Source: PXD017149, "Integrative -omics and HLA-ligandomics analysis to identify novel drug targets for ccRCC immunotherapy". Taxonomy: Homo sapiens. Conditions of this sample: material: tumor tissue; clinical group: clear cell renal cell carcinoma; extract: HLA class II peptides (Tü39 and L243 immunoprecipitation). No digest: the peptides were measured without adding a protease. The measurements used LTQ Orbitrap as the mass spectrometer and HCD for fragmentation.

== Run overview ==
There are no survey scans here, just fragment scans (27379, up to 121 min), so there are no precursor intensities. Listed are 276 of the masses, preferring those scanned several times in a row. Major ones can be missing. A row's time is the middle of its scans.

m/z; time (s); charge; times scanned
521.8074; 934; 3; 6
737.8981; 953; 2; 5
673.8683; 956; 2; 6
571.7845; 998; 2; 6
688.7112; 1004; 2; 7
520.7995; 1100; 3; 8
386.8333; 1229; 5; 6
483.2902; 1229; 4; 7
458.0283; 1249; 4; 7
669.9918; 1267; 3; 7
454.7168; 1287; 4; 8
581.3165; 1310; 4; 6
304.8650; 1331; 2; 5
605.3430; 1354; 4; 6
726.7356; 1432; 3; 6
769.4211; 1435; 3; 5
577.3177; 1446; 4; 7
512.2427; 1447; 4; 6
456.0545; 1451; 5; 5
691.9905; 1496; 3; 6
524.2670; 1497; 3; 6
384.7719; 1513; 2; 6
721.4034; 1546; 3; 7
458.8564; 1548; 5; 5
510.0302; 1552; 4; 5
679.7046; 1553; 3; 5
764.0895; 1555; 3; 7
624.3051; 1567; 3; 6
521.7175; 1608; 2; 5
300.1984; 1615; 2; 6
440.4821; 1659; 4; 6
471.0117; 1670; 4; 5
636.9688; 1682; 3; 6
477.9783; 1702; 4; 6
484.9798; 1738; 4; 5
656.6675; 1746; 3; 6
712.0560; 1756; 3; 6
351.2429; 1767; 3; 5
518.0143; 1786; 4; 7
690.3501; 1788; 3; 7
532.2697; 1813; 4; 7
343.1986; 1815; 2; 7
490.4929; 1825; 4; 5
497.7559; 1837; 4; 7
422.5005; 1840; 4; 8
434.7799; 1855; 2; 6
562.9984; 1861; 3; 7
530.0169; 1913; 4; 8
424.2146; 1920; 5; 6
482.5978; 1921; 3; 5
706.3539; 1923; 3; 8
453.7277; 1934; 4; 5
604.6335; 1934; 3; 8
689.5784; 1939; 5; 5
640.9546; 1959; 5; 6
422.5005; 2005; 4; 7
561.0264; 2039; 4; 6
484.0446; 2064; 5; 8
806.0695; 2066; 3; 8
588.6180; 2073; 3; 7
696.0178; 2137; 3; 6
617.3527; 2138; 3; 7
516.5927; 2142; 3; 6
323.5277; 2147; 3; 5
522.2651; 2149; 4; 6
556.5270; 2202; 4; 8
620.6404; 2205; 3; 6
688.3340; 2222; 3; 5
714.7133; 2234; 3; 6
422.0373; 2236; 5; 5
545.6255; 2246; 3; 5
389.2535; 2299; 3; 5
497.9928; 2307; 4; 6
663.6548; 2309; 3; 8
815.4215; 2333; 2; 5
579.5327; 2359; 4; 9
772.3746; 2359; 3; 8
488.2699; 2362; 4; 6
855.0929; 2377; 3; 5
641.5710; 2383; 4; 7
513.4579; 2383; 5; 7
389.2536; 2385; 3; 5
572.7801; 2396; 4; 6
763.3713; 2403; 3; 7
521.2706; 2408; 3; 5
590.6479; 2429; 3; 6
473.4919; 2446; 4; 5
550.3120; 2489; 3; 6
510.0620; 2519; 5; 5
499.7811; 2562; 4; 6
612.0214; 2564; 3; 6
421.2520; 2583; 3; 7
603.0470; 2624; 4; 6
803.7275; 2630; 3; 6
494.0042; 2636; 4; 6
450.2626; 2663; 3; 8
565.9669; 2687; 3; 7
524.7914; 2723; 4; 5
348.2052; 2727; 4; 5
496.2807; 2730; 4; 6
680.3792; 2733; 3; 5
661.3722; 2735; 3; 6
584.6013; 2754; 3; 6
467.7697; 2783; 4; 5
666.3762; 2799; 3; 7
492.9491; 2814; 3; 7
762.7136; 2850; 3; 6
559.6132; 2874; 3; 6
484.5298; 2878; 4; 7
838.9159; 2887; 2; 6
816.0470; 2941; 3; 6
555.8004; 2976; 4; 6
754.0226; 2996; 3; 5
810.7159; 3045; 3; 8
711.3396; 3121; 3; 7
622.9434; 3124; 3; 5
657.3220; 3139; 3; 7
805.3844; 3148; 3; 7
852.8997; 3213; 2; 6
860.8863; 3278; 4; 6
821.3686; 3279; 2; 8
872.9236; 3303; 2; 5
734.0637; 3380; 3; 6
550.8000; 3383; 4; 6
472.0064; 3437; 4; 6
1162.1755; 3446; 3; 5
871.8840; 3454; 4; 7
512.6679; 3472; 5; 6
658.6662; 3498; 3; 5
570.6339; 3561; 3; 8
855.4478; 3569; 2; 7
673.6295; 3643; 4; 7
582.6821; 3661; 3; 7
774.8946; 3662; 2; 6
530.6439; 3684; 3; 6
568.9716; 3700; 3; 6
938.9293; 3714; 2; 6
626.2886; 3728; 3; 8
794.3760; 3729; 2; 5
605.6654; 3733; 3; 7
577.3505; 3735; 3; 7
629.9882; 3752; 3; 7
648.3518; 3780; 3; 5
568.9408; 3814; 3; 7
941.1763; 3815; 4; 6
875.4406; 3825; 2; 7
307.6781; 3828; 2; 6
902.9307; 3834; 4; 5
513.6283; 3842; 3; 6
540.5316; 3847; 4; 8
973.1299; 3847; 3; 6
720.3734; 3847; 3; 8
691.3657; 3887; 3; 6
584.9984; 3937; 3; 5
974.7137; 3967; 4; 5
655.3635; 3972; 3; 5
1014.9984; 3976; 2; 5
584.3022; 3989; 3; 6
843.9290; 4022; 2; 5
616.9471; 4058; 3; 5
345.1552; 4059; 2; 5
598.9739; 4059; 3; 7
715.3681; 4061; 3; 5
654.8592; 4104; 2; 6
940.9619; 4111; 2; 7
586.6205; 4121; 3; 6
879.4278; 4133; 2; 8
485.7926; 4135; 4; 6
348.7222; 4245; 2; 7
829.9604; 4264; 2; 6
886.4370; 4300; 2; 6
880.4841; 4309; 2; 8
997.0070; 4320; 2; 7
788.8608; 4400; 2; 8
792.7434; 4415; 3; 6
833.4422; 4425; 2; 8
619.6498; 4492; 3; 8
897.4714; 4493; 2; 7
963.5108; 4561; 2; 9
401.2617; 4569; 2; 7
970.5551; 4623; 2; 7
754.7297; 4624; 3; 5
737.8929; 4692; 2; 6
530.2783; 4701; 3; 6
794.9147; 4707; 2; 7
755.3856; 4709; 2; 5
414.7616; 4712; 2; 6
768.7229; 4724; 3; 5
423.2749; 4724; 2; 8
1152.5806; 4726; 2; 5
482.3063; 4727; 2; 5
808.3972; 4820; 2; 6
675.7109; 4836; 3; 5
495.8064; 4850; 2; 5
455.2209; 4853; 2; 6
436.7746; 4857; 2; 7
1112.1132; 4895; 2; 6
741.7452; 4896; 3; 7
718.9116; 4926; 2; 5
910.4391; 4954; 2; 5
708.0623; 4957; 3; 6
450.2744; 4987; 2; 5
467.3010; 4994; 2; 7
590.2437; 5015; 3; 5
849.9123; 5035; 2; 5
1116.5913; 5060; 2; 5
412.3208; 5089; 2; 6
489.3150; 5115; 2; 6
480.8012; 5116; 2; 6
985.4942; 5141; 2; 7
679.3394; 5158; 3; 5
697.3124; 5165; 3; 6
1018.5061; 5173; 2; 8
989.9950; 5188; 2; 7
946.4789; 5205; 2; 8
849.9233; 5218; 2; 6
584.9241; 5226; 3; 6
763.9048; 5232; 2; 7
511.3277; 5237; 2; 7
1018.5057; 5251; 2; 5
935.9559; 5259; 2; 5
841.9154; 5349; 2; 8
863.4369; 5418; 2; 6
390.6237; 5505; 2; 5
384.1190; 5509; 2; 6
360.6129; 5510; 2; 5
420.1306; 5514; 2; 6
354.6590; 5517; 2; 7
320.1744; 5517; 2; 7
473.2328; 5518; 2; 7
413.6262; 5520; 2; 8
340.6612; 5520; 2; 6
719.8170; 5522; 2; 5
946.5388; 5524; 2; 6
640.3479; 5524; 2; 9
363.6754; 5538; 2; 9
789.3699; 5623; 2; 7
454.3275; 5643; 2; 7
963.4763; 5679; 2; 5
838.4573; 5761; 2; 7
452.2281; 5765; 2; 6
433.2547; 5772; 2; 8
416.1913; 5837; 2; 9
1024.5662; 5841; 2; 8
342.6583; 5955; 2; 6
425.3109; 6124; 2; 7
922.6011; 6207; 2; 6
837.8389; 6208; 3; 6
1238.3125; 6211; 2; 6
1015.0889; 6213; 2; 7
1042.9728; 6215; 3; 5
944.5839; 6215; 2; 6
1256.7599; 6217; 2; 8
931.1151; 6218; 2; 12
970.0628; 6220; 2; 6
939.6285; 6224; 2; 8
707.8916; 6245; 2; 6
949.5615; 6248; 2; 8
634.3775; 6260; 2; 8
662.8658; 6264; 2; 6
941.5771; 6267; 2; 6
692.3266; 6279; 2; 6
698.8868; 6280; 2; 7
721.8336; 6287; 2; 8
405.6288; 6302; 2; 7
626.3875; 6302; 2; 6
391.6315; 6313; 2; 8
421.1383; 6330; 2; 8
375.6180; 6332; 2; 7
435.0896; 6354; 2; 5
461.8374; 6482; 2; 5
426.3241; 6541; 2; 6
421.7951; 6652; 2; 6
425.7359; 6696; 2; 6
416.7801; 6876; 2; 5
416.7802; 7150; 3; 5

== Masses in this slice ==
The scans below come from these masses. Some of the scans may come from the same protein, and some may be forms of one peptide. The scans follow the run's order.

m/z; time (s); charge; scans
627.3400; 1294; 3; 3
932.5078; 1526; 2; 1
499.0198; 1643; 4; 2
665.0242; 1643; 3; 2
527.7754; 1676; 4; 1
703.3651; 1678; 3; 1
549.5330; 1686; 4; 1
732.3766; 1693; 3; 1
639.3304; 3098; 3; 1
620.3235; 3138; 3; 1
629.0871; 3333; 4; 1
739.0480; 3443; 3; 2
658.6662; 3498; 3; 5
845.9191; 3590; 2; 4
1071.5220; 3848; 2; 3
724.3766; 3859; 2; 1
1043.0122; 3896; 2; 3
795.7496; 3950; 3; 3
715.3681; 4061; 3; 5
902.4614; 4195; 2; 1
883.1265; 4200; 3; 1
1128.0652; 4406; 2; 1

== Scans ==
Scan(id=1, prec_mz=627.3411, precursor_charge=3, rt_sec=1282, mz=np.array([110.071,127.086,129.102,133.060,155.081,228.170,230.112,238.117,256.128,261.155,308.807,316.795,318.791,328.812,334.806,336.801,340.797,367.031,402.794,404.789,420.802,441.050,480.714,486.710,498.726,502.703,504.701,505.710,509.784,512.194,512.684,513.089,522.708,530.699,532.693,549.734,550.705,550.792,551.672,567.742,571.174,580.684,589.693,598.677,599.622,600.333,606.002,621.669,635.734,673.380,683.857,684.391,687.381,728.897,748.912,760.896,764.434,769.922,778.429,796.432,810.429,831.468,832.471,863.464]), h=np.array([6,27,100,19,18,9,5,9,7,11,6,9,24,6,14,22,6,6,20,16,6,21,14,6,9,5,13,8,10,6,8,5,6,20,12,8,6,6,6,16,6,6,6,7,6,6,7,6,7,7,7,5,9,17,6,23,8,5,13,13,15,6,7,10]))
Candidate peptides:
#1 GPTQEFKKRTTVM(ox)VKN [0.99]
Peak assignments: a2 at 127.086; b13^2 at 760.896; y1 at 133.060; b2 at 155.081; b14^2 at 810.429; y2 at 261.155; y14^2 at 863.464; b3-H2O at 238.117; b12^2 at 687.381; precursor-CH4SO^3 at 606.002; b3 at 256.128; y12^2 at 748.912; precursor-NH3^3 at 621.669; y14-CH4SO^2 at 831.468; y11^2 at 684.391

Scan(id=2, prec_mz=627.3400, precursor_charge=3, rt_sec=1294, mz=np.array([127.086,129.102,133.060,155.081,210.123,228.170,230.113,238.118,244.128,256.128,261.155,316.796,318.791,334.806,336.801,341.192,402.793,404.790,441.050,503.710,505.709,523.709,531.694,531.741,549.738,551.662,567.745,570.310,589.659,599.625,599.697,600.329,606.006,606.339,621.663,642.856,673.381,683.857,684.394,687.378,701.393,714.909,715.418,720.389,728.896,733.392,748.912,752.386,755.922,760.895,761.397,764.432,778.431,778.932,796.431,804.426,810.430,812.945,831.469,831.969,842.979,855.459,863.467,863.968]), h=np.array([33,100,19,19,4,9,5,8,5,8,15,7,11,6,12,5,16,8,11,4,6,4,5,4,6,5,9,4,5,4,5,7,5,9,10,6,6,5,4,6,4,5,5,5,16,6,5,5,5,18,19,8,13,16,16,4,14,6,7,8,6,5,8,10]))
Same precursor as scan 1 and at about the same time. The peaks in common include that scan's b12^2, b13^2, b14^2, y1, y2, y11^2, y12^2 and y14^2.
Candidate peptides:
#1 GPTQEFKKRTTVM(ox)VKN [0.99]
Peak assignments: a2 at 127.086; y1 at 133.060; b13^2+i at 761.397; b2 at 155.081; b13^2 at 760.895; y2 at 261.155; b14^2 at 810.430; precursor-NH3^3 at 621.663; y14^2+i at 863.968; precursor-CH4SO^3+i at 606.339; y14^2 at 863.467; b3-H2O at 238.118; y14-CH4SO^2+i at 831.969; b3 at 256.128; y14-CH4SO^2 at 831.469; b12^2 at 687.378; y13^2 at 812.945; y2-NH3 at 244.128; b13-NH3^2 at 752.386; y12^2 at 748.912; precursor-CH4SO^3 at 606.006; y11^2 at 684.394; y13-NH3^2 at 804.426

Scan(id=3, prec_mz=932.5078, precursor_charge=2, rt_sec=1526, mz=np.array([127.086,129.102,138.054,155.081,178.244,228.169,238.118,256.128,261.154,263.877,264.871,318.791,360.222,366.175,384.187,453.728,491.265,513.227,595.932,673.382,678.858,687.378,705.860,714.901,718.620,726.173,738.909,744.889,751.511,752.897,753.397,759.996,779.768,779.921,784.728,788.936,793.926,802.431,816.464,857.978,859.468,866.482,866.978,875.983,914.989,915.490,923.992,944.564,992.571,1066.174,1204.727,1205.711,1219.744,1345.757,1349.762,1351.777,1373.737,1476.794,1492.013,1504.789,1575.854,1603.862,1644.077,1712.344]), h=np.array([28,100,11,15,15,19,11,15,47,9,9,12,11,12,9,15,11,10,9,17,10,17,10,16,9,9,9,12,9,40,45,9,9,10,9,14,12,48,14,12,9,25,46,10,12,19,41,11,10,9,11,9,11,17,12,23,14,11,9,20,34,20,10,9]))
Against scan 2, the neutral mass is about 16.00 Da lighter. The peaks in common include scan 2's b2, b3, b12^2 and y2. Shifted by that mass, divided by the ion's charge: that scan's b13^2 to 752.897, b14^2 to 802.431.
Candidate peptides:
#1 GPTQEFKKRTTVMVKN [0.99]
Peak assignments: b14^2 at 802.431; y2 at 261.154; b15^2+i at 866.978; b13^2+i at 753.397; precursor-NH3^2 at 923.992; b13^2 at 752.897; a14 at 1575.854; a2 at 127.086; b15^2 at 866.482; y11 at 1351.777; b13 at 1504.789; b14 at 1603.862; int. VK at 228.169; b12^2 at 687.378; a12 at 1345.757; b3 at 256.128; b2 at 155.081; b12 at 1373.737; b14-NH3^2 at 793.926; b4-H2O at 366.175; y4 at 491.265; a13 at 1476.794; y3 at 360.222; b3-H2O at 238.118; b5 at 513.227; b12-NH3^2 at 678.858; b4 at 384.187

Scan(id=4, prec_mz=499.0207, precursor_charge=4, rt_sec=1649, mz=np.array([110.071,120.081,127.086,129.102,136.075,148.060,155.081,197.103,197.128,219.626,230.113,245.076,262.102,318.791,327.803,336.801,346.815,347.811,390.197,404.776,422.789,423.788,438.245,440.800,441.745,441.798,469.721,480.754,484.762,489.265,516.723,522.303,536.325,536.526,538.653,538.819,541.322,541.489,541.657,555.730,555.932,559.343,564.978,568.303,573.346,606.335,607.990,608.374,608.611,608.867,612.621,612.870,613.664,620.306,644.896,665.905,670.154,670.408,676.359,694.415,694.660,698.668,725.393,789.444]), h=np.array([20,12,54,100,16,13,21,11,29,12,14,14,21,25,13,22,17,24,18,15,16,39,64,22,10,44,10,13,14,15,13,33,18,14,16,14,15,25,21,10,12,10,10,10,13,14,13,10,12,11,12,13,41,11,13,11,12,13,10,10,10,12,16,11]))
Relative to scan 3, the neutral mass is about 129.05 Da heavier. Recurring here: scan 3's b2. Moved by the same mass: scan 3's y2 to 390.197 (y3 here), y3 to 489.265 (y4 here), y4 to 620.306 (y5 here).
Candidate peptides:
#1 GPTQEFKKRTTVMVKNE [0.90]
Peak assignments: a2 at 127.086; y15^3 at 613.664; b2 at 155.081; y2 at 262.102; y3 at 390.197; y4 at 489.265; y16^4 at 484.762; y2-NH3 at 245.076; y1 at 148.060; F immonium at 120.081; y5 at 620.306

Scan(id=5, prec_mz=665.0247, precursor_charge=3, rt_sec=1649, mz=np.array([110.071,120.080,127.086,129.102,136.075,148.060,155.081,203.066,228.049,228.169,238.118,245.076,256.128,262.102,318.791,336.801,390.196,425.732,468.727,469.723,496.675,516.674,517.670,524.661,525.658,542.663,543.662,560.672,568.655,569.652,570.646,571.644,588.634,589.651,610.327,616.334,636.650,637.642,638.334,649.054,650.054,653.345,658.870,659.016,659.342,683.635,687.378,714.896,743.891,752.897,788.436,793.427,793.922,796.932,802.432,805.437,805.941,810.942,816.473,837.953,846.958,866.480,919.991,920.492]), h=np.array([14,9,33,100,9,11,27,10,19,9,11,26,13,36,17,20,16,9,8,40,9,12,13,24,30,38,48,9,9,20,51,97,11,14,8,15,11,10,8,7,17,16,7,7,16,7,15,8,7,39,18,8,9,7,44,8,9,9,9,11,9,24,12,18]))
The same neutral mass as scan 4, at another charge and at about the same time. The peaks in common include scan 4's b2, y1, y2 and y3.
Candidate peptides:
#1 GPTQEFKKRTTVMVKNE [0.99]
Peak assignments: b14^2 at 802.432; b13^2 at 752.897; y2 at 262.102; a2 at 127.086; b2 at 155.081; y2-NH3 at 245.076; b15^2 at 866.480; y15^2+i at 920.492; y3 at 390.196; precursor-NH3^3 at 659.342; b12^2 at 687.378; b3 at 256.128; y15^2 at 919.991; b3-H2O at 238.118; y1 at 148.060; b14-NH3^2 at 793.922; y13^2+i at 805.941; F immonium at 120.080; y13^2 at 805.437; b14-H2O^2 at 793.427; y13-NH3^2 at 796.932; precursor-H2O^3 at 659.016; b13-H2O^2 at 743.891; y11-NH3^2 at 658.870

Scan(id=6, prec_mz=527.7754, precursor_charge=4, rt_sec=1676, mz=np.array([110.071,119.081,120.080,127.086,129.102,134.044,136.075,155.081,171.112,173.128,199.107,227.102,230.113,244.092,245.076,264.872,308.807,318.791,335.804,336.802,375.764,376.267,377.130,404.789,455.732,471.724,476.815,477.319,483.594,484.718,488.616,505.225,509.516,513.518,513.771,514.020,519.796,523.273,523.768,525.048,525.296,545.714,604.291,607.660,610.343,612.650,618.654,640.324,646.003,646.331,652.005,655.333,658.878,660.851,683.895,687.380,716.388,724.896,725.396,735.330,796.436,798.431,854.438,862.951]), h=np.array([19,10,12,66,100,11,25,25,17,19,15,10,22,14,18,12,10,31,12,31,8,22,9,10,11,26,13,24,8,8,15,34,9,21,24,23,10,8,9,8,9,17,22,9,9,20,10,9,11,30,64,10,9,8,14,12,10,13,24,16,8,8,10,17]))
Relative to scan 4, the neutral mass is about 115.02 Da heavier. Shared peaks include scan 4's b2. Shifted by that mass, divided by the ion's charge: that scan's y2 to 377.130 (y3 here), y3 to 505.225 (y4 here), y4 to 604.291 (y5 here), y5 to 735.330 (y6 here), y15^3 to 652.005 (y16^3 here).
Candidate peptides:
#1 GPTQEFKKRTTVMVKNED [0.99]
Peak assignments: a2 at 127.086; y16^3 at 652.005; y4 at 505.225; b2 at 155.081; y17^4+i at 513.771; y17^4+2i at 514.020; y5 at 604.291; y17^4 at 513.518; y2-H2O at 245.076; y14^2 at 862.951; y6 at 735.330; y12^2 at 724.896; b12^2 at 687.380; F immonium at 120.080; y1 at 134.044; y12-NH3^2 at 716.388; y14-NH3^2 at 854.438; y3 at 377.130; y13^2 at 798.431; y11^2 at 660.851; precursor-H2O^4 at 523.273

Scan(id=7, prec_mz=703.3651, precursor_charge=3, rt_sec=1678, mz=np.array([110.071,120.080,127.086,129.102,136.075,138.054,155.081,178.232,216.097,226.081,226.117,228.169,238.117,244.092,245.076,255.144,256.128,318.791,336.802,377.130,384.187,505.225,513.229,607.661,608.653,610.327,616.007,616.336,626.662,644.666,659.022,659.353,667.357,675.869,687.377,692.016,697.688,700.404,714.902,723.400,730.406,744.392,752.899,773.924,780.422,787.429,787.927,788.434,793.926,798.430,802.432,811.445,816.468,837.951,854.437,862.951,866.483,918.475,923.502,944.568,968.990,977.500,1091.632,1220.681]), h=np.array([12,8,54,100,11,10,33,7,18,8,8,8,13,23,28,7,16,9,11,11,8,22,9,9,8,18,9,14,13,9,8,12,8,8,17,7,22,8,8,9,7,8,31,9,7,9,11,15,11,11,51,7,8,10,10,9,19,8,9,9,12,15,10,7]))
The same neutral mass as scan 6, in a different charge state and at about the same time. The peaks in common include that scan's b2, b12^2, y3, y4, y13^2 and y14^2.
Candidate peptides:
#1 GPTQEFKKRTTVMVKNED [0.99]
Peak assignments: a2 at 127.086; b14^2 at 802.432; b2 at 155.081; b13^2 at 752.899; y2-H2O at 245.076; int. NE at 244.092; precursor-NH3^3 at 697.688; y4 at 505.225; b15^2 at 866.483; int. NE-CO at 216.097; b12^2 at 687.377; b3 at 256.128; y16^2 at 977.500; b3-H2O at 238.117; y16-NH3^2 at 968.990; y3 at 377.130; b14-NH3^2 at 793.926; y13^2 at 798.430; y14-NH3^2 at 854.437; y14^2 at 862.951; b5 at 513.229; b16^2 at 923.502; int. NE-H2O at 226.081; y15-NH3^2 at 918.475; b4 at 384.187; F immonium at 120.080; b13-NH3^2 at 744.392; int. VK at 228.169

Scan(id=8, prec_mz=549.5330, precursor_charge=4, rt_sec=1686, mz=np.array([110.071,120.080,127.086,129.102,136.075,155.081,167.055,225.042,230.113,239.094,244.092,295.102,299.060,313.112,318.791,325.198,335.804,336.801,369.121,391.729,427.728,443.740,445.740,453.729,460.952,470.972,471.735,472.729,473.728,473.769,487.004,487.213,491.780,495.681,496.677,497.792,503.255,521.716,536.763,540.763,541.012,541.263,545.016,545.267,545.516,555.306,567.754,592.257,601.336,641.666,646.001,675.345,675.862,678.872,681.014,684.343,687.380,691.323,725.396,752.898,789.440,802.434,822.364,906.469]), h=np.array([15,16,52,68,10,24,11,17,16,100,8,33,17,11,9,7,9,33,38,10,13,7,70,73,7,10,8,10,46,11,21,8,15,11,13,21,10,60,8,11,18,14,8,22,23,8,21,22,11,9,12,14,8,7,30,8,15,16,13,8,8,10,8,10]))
Compared with scan 7, the neutral mass is about 87.03 Da heavier. The peaks in common include scan 7's b2, b12^2, b13^2 and b14^2. Shifted by that mass, divided by the ion's charge: scan 7's y4 to 592.257 (y5 here), y14^2 to 906.469 (y15^2 here).
Candidate peptides:
#1 GPTQEFKKRTTVMVKNEDS [0.90]
Peak assignments: a2 at 127.086; y17^3 at 681.014; b2 at 155.081; y5 at 592.257; y6 at 691.323; F immonium at 120.080; b12^2 at 687.380; b14^2 at 802.434; y15^2 at 906.469; y7 at 822.364; b13^2 at 752.898; b12-NH3^2 at 678.872

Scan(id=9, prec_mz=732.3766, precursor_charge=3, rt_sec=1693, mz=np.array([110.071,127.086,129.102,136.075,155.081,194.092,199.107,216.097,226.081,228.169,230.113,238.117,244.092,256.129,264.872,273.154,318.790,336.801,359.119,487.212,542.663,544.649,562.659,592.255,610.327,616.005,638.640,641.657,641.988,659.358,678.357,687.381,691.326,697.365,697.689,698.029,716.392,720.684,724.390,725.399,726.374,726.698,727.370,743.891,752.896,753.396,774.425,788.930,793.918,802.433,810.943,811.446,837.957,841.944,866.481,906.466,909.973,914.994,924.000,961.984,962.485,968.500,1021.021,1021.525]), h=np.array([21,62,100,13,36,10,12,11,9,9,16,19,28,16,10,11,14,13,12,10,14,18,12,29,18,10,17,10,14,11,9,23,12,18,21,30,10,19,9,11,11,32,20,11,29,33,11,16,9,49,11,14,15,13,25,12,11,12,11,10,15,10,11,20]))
Same neutral mass as scan 8, in a different charge state and at about the same time. Shared peaks include that scan's b2, b12^2, b13^2, b14^2, y5, y6 and y15^2.
Candidate peptides:
#1 GPTQEFKKRTTVMVKNEDS [0.90]
Peak assignments: a2 at 127.086; b14^2 at 802.433; b2 at 155.081; b13^2+i at 753.396; precursor-NH3^3 at 726.698; y5 at 592.255; b13^2 at 752.896; b15^2 at 866.481; b12^2 at 687.381; y17^2+i at 1021.525; b3-H2O at 238.117; b3 at 256.129; y16-NH3^2+i at 962.485; y14^2 at 841.944; y6 at 691.326; y15^2 at 906.466; b16-NH3^2 at 914.994; int. NED at 359.119; y17^2 at 1021.021; b13-H2O^2 at 743.891; precursor-H2O^3 at 726.374; int. KNED at 487.212; y16-NH3^2 at 961.984; b14-NH3^2 at 793.918

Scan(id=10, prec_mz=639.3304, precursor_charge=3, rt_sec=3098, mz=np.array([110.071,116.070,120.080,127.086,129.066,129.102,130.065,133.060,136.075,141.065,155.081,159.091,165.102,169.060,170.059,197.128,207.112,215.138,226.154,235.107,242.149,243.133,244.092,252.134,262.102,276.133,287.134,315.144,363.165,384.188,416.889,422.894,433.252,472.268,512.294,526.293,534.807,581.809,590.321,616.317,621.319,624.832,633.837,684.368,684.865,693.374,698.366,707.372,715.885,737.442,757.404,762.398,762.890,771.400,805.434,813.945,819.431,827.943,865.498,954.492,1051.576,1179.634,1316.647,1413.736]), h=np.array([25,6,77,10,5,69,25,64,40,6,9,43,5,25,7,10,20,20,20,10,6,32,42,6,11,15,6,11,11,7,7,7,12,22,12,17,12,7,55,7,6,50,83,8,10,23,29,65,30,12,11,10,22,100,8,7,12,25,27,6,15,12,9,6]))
Candidate peptides:
#1 PKGNRIAQWQSFQLEGG [0.99]
Peak assignments: b13^2 at 771.400; b11^2 at 633.837; F immonium at 120.080; b12^2 at 707.372; y2 at 133.060; b10^2 at 590.321; b11-H2O^2 at 624.832; W immonium at 159.091; y3-H2O at 244.092; int. LE at 243.133; b12-H2O^2 at 698.366; b8 at 865.498; b14^2 at 827.943; b13-NH3^2 at 762.890; int. LE-CO at 215.138; int. SF-CO at 207.112; b2 at 226.154; b9^2 at 526.293; b9 at 1051.576; int. FQ at 276.133; b8^2 at 433.252; b7 at 737.442; b10 at 1179.634; b14-NH3^2 at 819.431; y3 at 262.102; int. QW at 315.144; int. QSF at 363.165; int. SF at 235.107; b13-H2O^2 at 762.398; b10-NH3^2 at 581.809; int. QL at 242.149; b12 at 1413.736

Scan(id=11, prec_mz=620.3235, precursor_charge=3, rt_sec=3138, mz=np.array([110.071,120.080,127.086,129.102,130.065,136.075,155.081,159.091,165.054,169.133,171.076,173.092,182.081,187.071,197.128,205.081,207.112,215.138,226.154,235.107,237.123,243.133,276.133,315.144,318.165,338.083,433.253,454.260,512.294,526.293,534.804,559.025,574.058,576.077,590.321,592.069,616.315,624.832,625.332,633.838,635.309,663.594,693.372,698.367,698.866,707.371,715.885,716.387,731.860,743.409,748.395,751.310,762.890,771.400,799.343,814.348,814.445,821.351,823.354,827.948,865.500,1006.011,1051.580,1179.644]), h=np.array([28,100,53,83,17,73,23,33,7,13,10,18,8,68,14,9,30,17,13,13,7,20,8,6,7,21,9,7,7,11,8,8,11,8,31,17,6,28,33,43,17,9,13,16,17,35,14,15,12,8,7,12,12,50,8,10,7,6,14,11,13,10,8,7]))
Compared with scan 10, the neutral mass is about 57.02 Da lighter. Recurring here: scan 10's b9, b9^2, b10, b10^2, b11^2, b12^2, b13^2 and b14^2. Shifted by that mass: scan 10's y3 to 205.081 (y2 here).
Candidate peptides:
#1 PKGNRIAQWQSFQLEG [0.99]
Peak assignments: F immonium at 120.080; y2-H2O at 187.071; b13^2 at 771.400; b11^2 at 633.838; b12^2 at 707.371; b11-H2O^2+i at 625.332; W immonium at 159.091; b10^2 at 590.321; int. SF-CO at 207.112; b11-H2O^2 at 624.832; int. LE at 243.133; int. LE-CO at 215.138; b12-H2O^2+i at 698.866; b12-H2O^2 at 698.367; b8 at 865.500; int. SF at 235.107; b2 at 226.154; b13-NH3^2 at 762.890; b14^2 at 827.948; b9^2 at 526.293; y2 at 205.081; b8^2 at 433.253; int. FQ at 276.133; b9 at 1051.580; b10 at 1179.644; y3 at 318.165; int. QW at 315.144

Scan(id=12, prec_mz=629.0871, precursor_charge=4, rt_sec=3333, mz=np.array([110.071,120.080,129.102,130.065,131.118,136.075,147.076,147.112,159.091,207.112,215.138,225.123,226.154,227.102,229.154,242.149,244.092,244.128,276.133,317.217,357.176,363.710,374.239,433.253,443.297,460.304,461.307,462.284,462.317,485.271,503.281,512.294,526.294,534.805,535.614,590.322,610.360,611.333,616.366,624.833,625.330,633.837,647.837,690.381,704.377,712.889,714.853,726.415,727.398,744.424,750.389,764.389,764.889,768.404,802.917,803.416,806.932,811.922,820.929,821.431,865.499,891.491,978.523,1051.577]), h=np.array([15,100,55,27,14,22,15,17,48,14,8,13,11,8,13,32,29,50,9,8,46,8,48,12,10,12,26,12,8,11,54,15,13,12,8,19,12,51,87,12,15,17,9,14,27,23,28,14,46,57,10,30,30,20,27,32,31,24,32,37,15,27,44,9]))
Candidate peptides:
#1 IQDPKGNRIAQWQSFQLEGGLK [0.99]
Peak assignments: F immonium at 120.080; y6 at 616.366; y7 at 744.424; y1-H2O at 129.102; y5 at 503.281; b11^2 at 611.333; y4 at 374.239; W immonium at 159.091; b3 at 357.176; y7-NH3 at 727.398; y9 at 978.523; b2 at 242.149; y14^2+i at 803.416; int. QD at 244.092; y14^2 at 802.917; b12^2 at 704.377; y8 at 891.491; b14^2 at 811.922; b13^2 at 768.404; y1 at 147.112; y7-H2O at 726.415; b2-NH3 at 225.123; precursor-NH3^4 at 624.833; y5-H2O at 485.271; int. PK at 226.154; int. FQ at 276.133; y3 at 317.217; y7-H2O^2 at 363.710

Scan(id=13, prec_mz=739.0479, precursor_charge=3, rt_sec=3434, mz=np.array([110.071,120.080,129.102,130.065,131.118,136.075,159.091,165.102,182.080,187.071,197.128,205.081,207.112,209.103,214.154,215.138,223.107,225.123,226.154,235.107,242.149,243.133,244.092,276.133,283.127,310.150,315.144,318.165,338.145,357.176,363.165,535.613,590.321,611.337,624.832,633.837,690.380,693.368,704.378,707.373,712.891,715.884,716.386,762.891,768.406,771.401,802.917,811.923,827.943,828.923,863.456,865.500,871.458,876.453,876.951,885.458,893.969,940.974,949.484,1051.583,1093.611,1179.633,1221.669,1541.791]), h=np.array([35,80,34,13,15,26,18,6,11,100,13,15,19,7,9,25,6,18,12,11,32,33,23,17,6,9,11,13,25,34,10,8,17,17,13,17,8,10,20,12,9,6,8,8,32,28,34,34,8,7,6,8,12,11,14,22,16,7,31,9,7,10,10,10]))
Against scan 12, the neutral mass is about 298.20 Da lighter. The peaks in common include scan 12's b2, b3, b11^2, b12^2, b13^2 and b14^2. Shifted by that mass: scan 12's y5 to 205.081 (y2 here), y6 to 318.165 (y3 here).
Candidate peptides:
#1 IQDPKGNRIAQWQSFQLEG [0.99]
Peak assignments: y2-H2O at 187.071; F immonium at 120.080; b14^2 at 811.923; b3 at 357.176; b14-H2O^2 at 802.917; int. LE at 243.133; b2 at 242.149; b13^2 at 768.406; b16^2 at 949.484; int. LE-CO at 215.138; int. QD at 244.092; b15^2 at 885.458; b12^2 at 704.378; int. SF-CO at 207.112; b2-NH3 at 225.123; W immonium at 159.091; b11^2 at 611.337; int. FQ at 276.133; y2 at 205.081; b15-NH3^2 at 876.951; y3 at 318.165; int. PK at 226.154; int. SF at 235.107; int. QW at 315.144; b15-H2O^2 at 876.453; b11 at 1221.669; int. QSF at 363.165; a2 at 214.154; b16-NH3^2 at 940.974; b10 at 1093.611

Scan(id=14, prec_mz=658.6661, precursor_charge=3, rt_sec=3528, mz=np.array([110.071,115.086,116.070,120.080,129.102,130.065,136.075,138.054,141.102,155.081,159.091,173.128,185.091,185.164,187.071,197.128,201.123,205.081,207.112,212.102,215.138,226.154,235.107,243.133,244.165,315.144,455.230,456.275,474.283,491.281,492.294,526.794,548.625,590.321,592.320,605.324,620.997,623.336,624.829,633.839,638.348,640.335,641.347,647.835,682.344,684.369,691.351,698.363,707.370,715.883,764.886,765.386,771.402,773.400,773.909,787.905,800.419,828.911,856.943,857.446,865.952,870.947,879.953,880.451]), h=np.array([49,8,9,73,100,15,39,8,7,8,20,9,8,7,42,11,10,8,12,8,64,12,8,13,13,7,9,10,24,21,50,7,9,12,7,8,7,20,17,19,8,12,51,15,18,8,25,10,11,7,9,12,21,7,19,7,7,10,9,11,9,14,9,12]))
Against scan 11, the neutral mass is about 115.03 Da heavier. Shared peaks include that scan's y2. Shifted by that mass, divided by the ion's charge: that scan's b10^2 to 647.835 (b11^2 here), b11^2 to 691.351 (b12^2 here), b12^2 to 764.886 (b13^2 here), b13^2 to 828.911 (b14^2 here).
Candidate peptides:
#1 DPKGNRIAQWQSFQLEG [0.90]
Peak assignments: F immonium at 120.080; y2-H2O at 187.071; b12^2 at 691.351; W immonium at 159.091; b12-H2O^2 at 682.344; b11^2 at 647.835; b13^2+i at 765.386; b14^2 at 828.911; b13^2 at 764.886; a2 at 185.091; y2 at 205.081

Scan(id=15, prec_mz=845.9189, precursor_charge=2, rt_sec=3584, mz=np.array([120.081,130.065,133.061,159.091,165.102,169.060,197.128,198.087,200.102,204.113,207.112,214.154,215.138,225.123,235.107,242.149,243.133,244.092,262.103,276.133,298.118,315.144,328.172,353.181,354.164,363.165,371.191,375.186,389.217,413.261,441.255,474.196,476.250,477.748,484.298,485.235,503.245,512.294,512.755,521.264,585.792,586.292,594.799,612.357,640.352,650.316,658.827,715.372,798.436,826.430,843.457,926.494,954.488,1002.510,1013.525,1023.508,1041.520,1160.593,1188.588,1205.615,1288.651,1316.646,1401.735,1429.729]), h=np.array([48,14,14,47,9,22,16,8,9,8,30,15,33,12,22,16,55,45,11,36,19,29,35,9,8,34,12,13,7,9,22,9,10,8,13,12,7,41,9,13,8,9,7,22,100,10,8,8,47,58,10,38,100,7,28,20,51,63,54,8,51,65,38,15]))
Compared with scan 10, this peptide measures about 225.15 Da lighter. Recurring here: scan 10's y2 and y3. Moved by the same mass, divided by the ion's charge: scan 10's b7 to 512.294 (b5 here), b8 to 640.352 (b6 here), b9 to 826.430 (b7 here), b10 to 954.488 (b8 here), b10^2 to 477.748 (b8^2 here).
Candidate peptides:
#1 GNRIAQWQSFQLEGG [0.99]
Peak assignments: b6 at 640.352; b8 at 954.488; b11 at 1316.646; a10 at 1160.593; b7 at 826.430; int. LE at 243.133; b10 at 1188.588; a11 at 1288.651; b9 at 1041.520; F immonium at 120.081; W immonium at 159.091; a7 at 798.436; y3-H2O at 244.092; b5 at 512.294; a8 at 926.494; a12 at 1401.735; int. FQ at 276.133; b3 at 328.172; int. QSF at 363.165; int. LE-CO at 215.138; int. SF-CO at 207.112; int. QW at 315.144; a9 at 1013.525; int. SF at 235.107; a6 at 612.357; b4 at 441.255; b9-H2O at 1023.508; int. QL at 242.149; int. QL-CO at 214.154; b12 at 1429.729; y2 at 133.061; b9^2 at 521.264; a5 at 484.298; y4 at 375.186; int. QLE at 371.191; int. LE-H2O at 225.123; y5-H2O at 485.235; y3 at 262.103; int. SFQL at 476.250; y6 at 650.316; int. QLE-H2O at 353.181; int. AQ at 200.102; a4 at 413.261; b10-H2O^2+i at 586.292; b9-NH3^2 at 512.755; b12^2 at 715.372; b10-H2O^2 at 585.792; b8^2 at 477.748; b11^2 at 658.827; b10^2 at 594.799; int. FQL at 389.217; y5 at 503.245

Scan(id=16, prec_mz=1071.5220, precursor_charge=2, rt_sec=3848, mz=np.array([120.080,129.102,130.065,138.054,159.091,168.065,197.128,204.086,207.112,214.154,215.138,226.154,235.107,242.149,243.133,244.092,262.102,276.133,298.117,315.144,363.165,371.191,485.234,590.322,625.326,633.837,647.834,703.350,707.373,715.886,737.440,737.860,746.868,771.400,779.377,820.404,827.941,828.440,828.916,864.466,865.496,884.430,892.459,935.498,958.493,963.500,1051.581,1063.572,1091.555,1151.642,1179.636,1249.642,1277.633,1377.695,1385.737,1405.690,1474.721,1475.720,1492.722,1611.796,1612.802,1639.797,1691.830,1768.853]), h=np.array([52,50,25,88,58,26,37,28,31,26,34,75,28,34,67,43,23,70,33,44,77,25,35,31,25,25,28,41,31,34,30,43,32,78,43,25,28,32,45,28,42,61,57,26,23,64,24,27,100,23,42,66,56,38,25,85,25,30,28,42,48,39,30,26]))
Against scan 10, this peptide measures about 226.06 Da heavier. Recurring here: scan 10's y3. Moved by the same mass, divided by the ion's charge: scan 10's b7 to 963.500 (b9 here), b8 to 1091.555 (b10 here), b9 to 1277.633 (b11 here), b10 to 1405.690 (b12 here), b10^2 to 703.350 (b12^2 here).
Candidate peptides:
#1 (pyro)-QDPKGNRIAQWQSFQLEGG [0.99]
Peak assignments: b10 at 1091.555; b12 at 1405.690; int. QSF at 363.165; a11 at 1249.642; b9 at 963.500; b15^2 at 884.430; W immonium at 159.091; b8 at 892.459; b11 at 1277.633; F immonium at 120.080; a14+i at 1612.802; b13-H2O^2 at 737.860; b7 at 779.377; y3-H2O at 244.092; a14 at 1611.796; b12^2 at 703.350; b14 at 1639.797; a12 at 1377.695; y5-H2O at 485.234; b13^2 at 746.868; b13-H2O+i at 1475.720; a8 at 864.466; b13 at 1492.722; a9 at 935.498; int. QLE at 371.191; b14^2 at 820.404; b13-H2O at 1474.721; y3 at 262.102; y17^2 at 958.493

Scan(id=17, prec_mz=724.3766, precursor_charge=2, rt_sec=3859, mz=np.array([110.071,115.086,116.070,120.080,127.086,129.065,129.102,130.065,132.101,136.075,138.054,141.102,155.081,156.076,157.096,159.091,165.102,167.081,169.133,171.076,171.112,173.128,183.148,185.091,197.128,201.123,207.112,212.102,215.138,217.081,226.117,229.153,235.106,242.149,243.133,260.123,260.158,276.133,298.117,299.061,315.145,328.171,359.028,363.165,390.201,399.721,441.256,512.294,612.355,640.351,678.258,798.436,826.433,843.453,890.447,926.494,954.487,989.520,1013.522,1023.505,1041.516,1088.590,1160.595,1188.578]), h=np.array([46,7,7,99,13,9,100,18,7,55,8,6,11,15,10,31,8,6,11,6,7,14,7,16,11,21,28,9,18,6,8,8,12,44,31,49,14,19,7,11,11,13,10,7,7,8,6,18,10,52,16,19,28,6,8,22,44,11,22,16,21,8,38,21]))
Against scan 15, this peptide measures about 243.08 Da lighter. The peaks in common include scan 15's b3, b4, b5, b6, b7, b8, b9 and b10. Shifted by that mass: that scan's y4 to 132.101 (y1 here), y5 to 260.158 (y2 here).
Candidate peptides:
#1 GNRIAQWQSFQL [0.99]
Peak assignments: F immonium at 120.080; b6 at 640.351; b8 at 954.487; y2-H2O at 242.149; a10 at 1160.595; y2-NH3 at 243.133; W immonium at 159.091; b7 at 826.433; a8 at 926.494; a9 at 1013.522; b9 at 1041.516; b10 at 1188.578; a7 at 798.436; b5 at 512.294; b9-H2O at 1023.505; y2 at 260.158; b3 at 328.171; a6 at 612.355; y1 at 132.101; int. QSF at 363.165; y3-NH3 at 390.201; b4 at 441.256

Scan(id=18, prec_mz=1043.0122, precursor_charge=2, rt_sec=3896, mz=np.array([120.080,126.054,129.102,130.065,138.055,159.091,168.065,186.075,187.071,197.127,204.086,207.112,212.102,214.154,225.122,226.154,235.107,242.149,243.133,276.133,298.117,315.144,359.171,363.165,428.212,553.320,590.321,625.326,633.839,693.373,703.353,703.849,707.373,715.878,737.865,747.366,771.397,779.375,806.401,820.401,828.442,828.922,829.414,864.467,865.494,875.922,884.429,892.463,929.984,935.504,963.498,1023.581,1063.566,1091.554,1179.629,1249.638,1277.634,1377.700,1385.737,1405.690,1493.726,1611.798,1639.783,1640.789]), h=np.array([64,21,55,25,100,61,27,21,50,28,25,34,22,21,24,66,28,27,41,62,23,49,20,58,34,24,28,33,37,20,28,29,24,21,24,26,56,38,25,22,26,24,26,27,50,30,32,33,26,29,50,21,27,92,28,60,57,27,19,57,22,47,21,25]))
Compared with scan 16, this peptide measures about 57.02 Da lighter. Shared peaks include scan 16's b9, b10, b11, b12, b12^2, b14, b14^2 and b15^2. Moved by the same mass, divided by the ion's charge: that scan's y17^2 to 929.984 (y16^2 here).
Candidate peptides:
#1 (pyro)-QDPKGNRIAQWQSFQLEG [0.99]
Peak assignments: b10 at 1091.554; F immonium at 120.080; W immonium at 159.091; a11 at 1249.638; int. QSF at 363.165; b11 at 1277.634; b12 at 1405.690; b9 at 963.498; y2-H2O at 187.071; a14 at 1611.798; b7 at 779.375; y4-H2O at 428.212; b8 at 892.463; b15^2 at 884.429; b15-NH3^2 at 875.922; a9 at 935.504; b12^2+i at 703.849; b12^2 at 703.353; a8 at 864.467; a10 at 1063.566; a12 at 1377.700; y16^2 at 929.984; b14+i at 1640.789; b13-H2O^2 at 737.865; int. PKGNR at 553.320; b14^2 at 820.401; b14 at 1639.783

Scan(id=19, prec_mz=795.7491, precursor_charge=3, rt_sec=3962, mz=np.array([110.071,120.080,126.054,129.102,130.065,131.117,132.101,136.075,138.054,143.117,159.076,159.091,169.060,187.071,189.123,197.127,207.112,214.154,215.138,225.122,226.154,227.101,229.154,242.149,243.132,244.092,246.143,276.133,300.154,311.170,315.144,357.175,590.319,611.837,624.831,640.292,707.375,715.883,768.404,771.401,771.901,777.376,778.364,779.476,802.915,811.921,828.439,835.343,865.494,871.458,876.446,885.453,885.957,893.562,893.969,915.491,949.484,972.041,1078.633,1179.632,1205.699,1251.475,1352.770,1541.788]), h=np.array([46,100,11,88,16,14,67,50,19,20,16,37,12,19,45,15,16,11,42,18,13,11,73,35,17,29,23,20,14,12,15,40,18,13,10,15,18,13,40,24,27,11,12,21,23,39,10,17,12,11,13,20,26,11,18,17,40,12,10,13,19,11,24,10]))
Relative to scan 12, the neutral mass is about 128.09 Da lighter. Recurring here: scan 12's b2, b3, b13^2 and b14^2. Moved by the same mass: that scan's y3 to 189.123 (y2 here), y4 to 246.143 (y3 here).
Candidate peptides:
#1 IQDPKGNRIAQWQSFQLEGGL [0.90]
Peak assignments: F immonium at 120.080; y1 at 132.101; y2 at 189.123; b3 at 357.175; b13^2 at 768.404; b16^2 at 949.484; b14^2 at 811.921; W immonium at 159.091; b2 at 242.149; int. EGG at 244.092; b15^2+i at 885.957; b14-H2O^2 at 802.915; y3 at 246.143; b15^2 at 885.453; b2-NH3 at 225.122; int. LEG at 300.154; b15-H2O^2 at 876.446; b6-H2O^2 at 311.170; a2 at 214.154

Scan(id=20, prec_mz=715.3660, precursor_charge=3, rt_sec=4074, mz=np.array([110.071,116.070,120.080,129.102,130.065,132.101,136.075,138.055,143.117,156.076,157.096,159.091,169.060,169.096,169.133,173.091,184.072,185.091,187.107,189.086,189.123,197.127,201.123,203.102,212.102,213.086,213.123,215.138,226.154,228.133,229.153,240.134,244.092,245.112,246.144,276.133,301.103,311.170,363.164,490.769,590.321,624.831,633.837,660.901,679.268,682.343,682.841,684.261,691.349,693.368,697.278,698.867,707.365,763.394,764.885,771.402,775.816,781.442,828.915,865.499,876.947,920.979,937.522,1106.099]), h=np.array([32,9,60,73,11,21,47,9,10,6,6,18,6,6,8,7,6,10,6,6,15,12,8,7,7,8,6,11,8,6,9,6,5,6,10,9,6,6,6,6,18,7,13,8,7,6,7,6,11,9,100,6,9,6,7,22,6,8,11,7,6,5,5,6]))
Compared with scan 14, this peptide measures about 170.10 Da heavier. Shared peaks include that scan's b12^2, b13^2 and b14^2.
Candidate peptides:
#1 DPKGNRIAQWQSFQLEGGL [0.99]
Peak assignments: F immonium at 120.080; y1 at 132.101; W immonium at 159.091; y2 at 189.123; b14^2 at 828.915; b12^2 at 691.349; a2 at 185.091; y3 at 246.144; b2 at 213.086; b12-NH3^2 at 682.841; b13^2 at 764.885; y3-H2O at 228.133; int. QSF at 363.164; b12-H2O^2 at 682.343; b15-NH3^2 at 876.947; y7 at 763.394; b9^2 at 490.769; int. EGG at 244.092

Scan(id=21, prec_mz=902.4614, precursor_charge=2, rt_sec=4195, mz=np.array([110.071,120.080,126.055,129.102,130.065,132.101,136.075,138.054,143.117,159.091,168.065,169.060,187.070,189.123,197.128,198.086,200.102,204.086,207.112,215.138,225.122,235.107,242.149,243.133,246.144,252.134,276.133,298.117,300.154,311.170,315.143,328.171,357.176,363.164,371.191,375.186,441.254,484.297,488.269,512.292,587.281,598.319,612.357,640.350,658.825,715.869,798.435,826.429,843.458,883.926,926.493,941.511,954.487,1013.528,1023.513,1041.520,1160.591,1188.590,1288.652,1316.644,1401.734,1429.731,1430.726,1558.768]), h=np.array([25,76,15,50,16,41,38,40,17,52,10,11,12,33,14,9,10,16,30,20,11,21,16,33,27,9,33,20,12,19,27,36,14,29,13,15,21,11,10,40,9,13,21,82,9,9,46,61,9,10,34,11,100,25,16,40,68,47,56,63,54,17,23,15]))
Against scan 15, the neutral mass is about 113.09 Da heavier. Recurring here: scan 15's b6, b7, b8, b9, b10, b11, b11^2 and b12. Shifted by that mass: scan 15's y2 to 246.144 (y3 here), y3 to 375.186 (y4 here), y4 to 488.269 (y5 here).
Candidate peptides:
#1 GNRIAQWQSFQLEGGL [0.99]
Peak assignments: b8 at 954.487; b6 at 640.350; F immonium at 120.080; a10 at 1160.591; b11 at 1316.644; b7 at 826.429; a11 at 1288.652; a12 at 1401.734; W immonium at 159.091; b10 at 1188.590; a7 at 798.435; y1 at 132.101; b5 at 512.292; b9 at 1041.520; b3 at 328.171; a8 at 926.493; y2 at 189.123; int. LE at 243.133; int. FQ at 276.133; int. SF-CO at 207.112; int. QSF at 363.164; y3 at 246.144; int. QW at 315.143; a9 at 1013.528; b12+i at 1430.726; b4 at 441.254; a6 at 612.357; int. SF at 235.107; int. LE-CO at 215.138; b12 at 1429.731; int. QL at 242.149; b9-H2O at 1023.513; b13 at 1558.768; y4 at 375.186; y4-H2O at 357.176; y6-H2O at 598.319; int. QLE at 371.191; int. LEG at 300.154; int. EG at 187.070; int. LE-H2O at 225.122; a5 at 484.297; int. EG-H2O at 169.060; y5 at 488.269; int. AQ at 200.102; b11^2 at 658.825

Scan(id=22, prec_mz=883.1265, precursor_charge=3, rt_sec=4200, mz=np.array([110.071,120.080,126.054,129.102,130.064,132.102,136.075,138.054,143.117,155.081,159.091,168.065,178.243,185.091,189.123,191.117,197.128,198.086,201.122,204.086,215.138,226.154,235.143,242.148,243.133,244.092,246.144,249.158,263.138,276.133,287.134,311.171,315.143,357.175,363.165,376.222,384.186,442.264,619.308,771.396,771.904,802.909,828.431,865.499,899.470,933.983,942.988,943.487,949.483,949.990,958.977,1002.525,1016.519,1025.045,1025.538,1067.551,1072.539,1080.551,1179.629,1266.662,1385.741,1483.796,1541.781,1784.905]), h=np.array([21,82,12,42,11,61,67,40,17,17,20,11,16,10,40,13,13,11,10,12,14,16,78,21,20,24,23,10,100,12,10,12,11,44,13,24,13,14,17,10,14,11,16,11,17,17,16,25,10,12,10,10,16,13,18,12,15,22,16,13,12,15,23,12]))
Against scan 19, the neutral mass is about 262.13 Da heavier. Shared peaks include that scan's y1, y2 and y3. Moved by the same mass, divided by the ion's charge: scan 19's b3 to 619.308 (b5 here), b13^2 to 899.470 (b15^2 here), b14^2 to 942.988 (b16^2 here), b15^2 to 1016.519 (b17^2 here), b16^2 to 1080.551 (b18^2 here).
Candidate peptides:
#1 VYIQDPKGNRIAQWQSFQLEGGL [0.99]
Peak assignments: b2 at 263.138; F immonium at 120.080; a2 at 235.143; Y immonium at 136.075; y1 at 132.102; y4-H2O at 357.175; y2 at 189.123; b16^2+i at 943.487; b3 at 376.222; int. QD at 244.092; y3 at 246.144; b18^2 at 1080.551; int. IQ at 242.148; int. LE at 243.133; W immonium at 159.091; b5 at 619.308; b15^2 at 899.470; b16-H2O^2 at 933.983; b17^2 at 1016.519; b16^2 at 942.988; int. PK at 226.154; y19^2 at 1072.539; b13 at 1483.796; int. LE-CO at 215.138; int. QSF at 363.165; int. FQ at 276.133; int. QW at 315.143

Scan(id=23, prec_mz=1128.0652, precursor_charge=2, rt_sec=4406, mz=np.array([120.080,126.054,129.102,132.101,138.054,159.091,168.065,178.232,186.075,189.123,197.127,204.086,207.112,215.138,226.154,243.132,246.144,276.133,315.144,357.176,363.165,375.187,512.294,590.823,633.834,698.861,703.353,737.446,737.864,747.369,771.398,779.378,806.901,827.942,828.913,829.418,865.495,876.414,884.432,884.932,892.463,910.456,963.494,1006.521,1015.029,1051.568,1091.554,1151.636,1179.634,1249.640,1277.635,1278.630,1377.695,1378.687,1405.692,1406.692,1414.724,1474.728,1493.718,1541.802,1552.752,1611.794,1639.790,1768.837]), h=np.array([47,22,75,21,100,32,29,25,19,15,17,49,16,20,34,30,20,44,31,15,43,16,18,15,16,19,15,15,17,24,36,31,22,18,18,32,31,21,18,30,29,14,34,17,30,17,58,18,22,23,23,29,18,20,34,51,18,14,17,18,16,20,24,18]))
Compared with scan 16, this peptide measures about 113.09 Da heavier. The peaks in common include scan 16's b8, b9, b10, b11, b12, b12^2, b14 and b15^2. Shifted by that mass, divided by the ion's charge: that scan's y3 to 375.187 (y4 here), y17^2 to 1015.029 (y18^2 here).
Candidate peptides:
#1 (pyro)-QDPKGNRIAQWQSFQLEGGL [0.99]
Peak assignments: b10 at 1091.554; b12+i at 1406.692; F immonium at 120.080; int. QSF at 363.165; b12 at 1405.692; b9 at 963.494; W immonium at 159.091; b7 at 779.378; y18^2 at 1015.029; b15^2+i at 884.932; b8 at 892.463; b11+i at 1278.630; b14 at 1639.790; a11 at 1249.640; b11 at 1277.635; y1 at 132.101; a12+i at 1378.687; y3 at 246.144; a14 at 1611.794; a12 at 1377.695; b15^2 at 884.432; b13-H2O^2 at 737.864; y18-NH3^2 at 1006.521; y4 at 375.187; b12^2 at 703.353; y2 at 189.123; y4-H2O at 357.176

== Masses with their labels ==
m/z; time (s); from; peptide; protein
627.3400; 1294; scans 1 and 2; GPTQEFKKRTTVM(ox)VKN; A2M
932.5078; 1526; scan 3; GPTQEFKKRTTVMVKN; A2M
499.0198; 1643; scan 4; GPTQEFKKRTTVMVKNE; A2M
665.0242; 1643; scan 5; GPTQEFKKRTTVMVKNE; A2M
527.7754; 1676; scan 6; GPTQEFKKRTTVMVKNED; A2M
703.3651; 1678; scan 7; GPTQEFKKRTTVMVKNED; A2M
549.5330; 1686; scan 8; GPTQEFKKRTTVMVKNEDS; A2M
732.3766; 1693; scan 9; GPTQEFKKRTTVMVKNEDS; A2M
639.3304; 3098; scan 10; PKGNRIAQWQSFQLEGG; A2M
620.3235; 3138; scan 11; PKGNRIAQWQSFQLEG; A2M
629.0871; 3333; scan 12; IQDPKGNRIAQWQSFQLEGGLK; A2M
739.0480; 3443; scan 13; IQDPKGNRIAQWQSFQLEG; A2M
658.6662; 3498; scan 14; DPKGNRIAQWQSFQLEG; A2M
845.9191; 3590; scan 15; GNRIAQWQSFQLEGG; A2M
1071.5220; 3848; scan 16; (pyro)-QDPKGNRIAQWQSFQLEGG; A2M
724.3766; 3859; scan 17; GNRIAQWQSFQL; A2M
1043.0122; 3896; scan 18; (pyro)-QDPKGNRIAQWQSFQLEG; A2M
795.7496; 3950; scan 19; IQDPKGNRIAQWQSFQLEGGL; A2M
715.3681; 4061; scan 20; DPKGNRIAQWQSFQLEGGL; A2M
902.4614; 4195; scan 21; GNRIAQWQSFQLEGGL; A2M
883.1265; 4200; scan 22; VYIQDPKGNRIAQWQSFQLEGGL; A2M
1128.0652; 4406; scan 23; (pyro)-QDPKGNRIAQWQSFQLEGGL; A2M

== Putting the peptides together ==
- Scans 1, 2, 3, 4, 5, 6, 7, 8, 9, 10, 11, 12, 13, 14, 15, 16, 17, 18, 19, 20, 21, 22 and 23: 18 peptides of Alpha-2-macroglobulin (A2M, P01023). These scans cover residues 109-127 and 165-188 of its 1474 residues.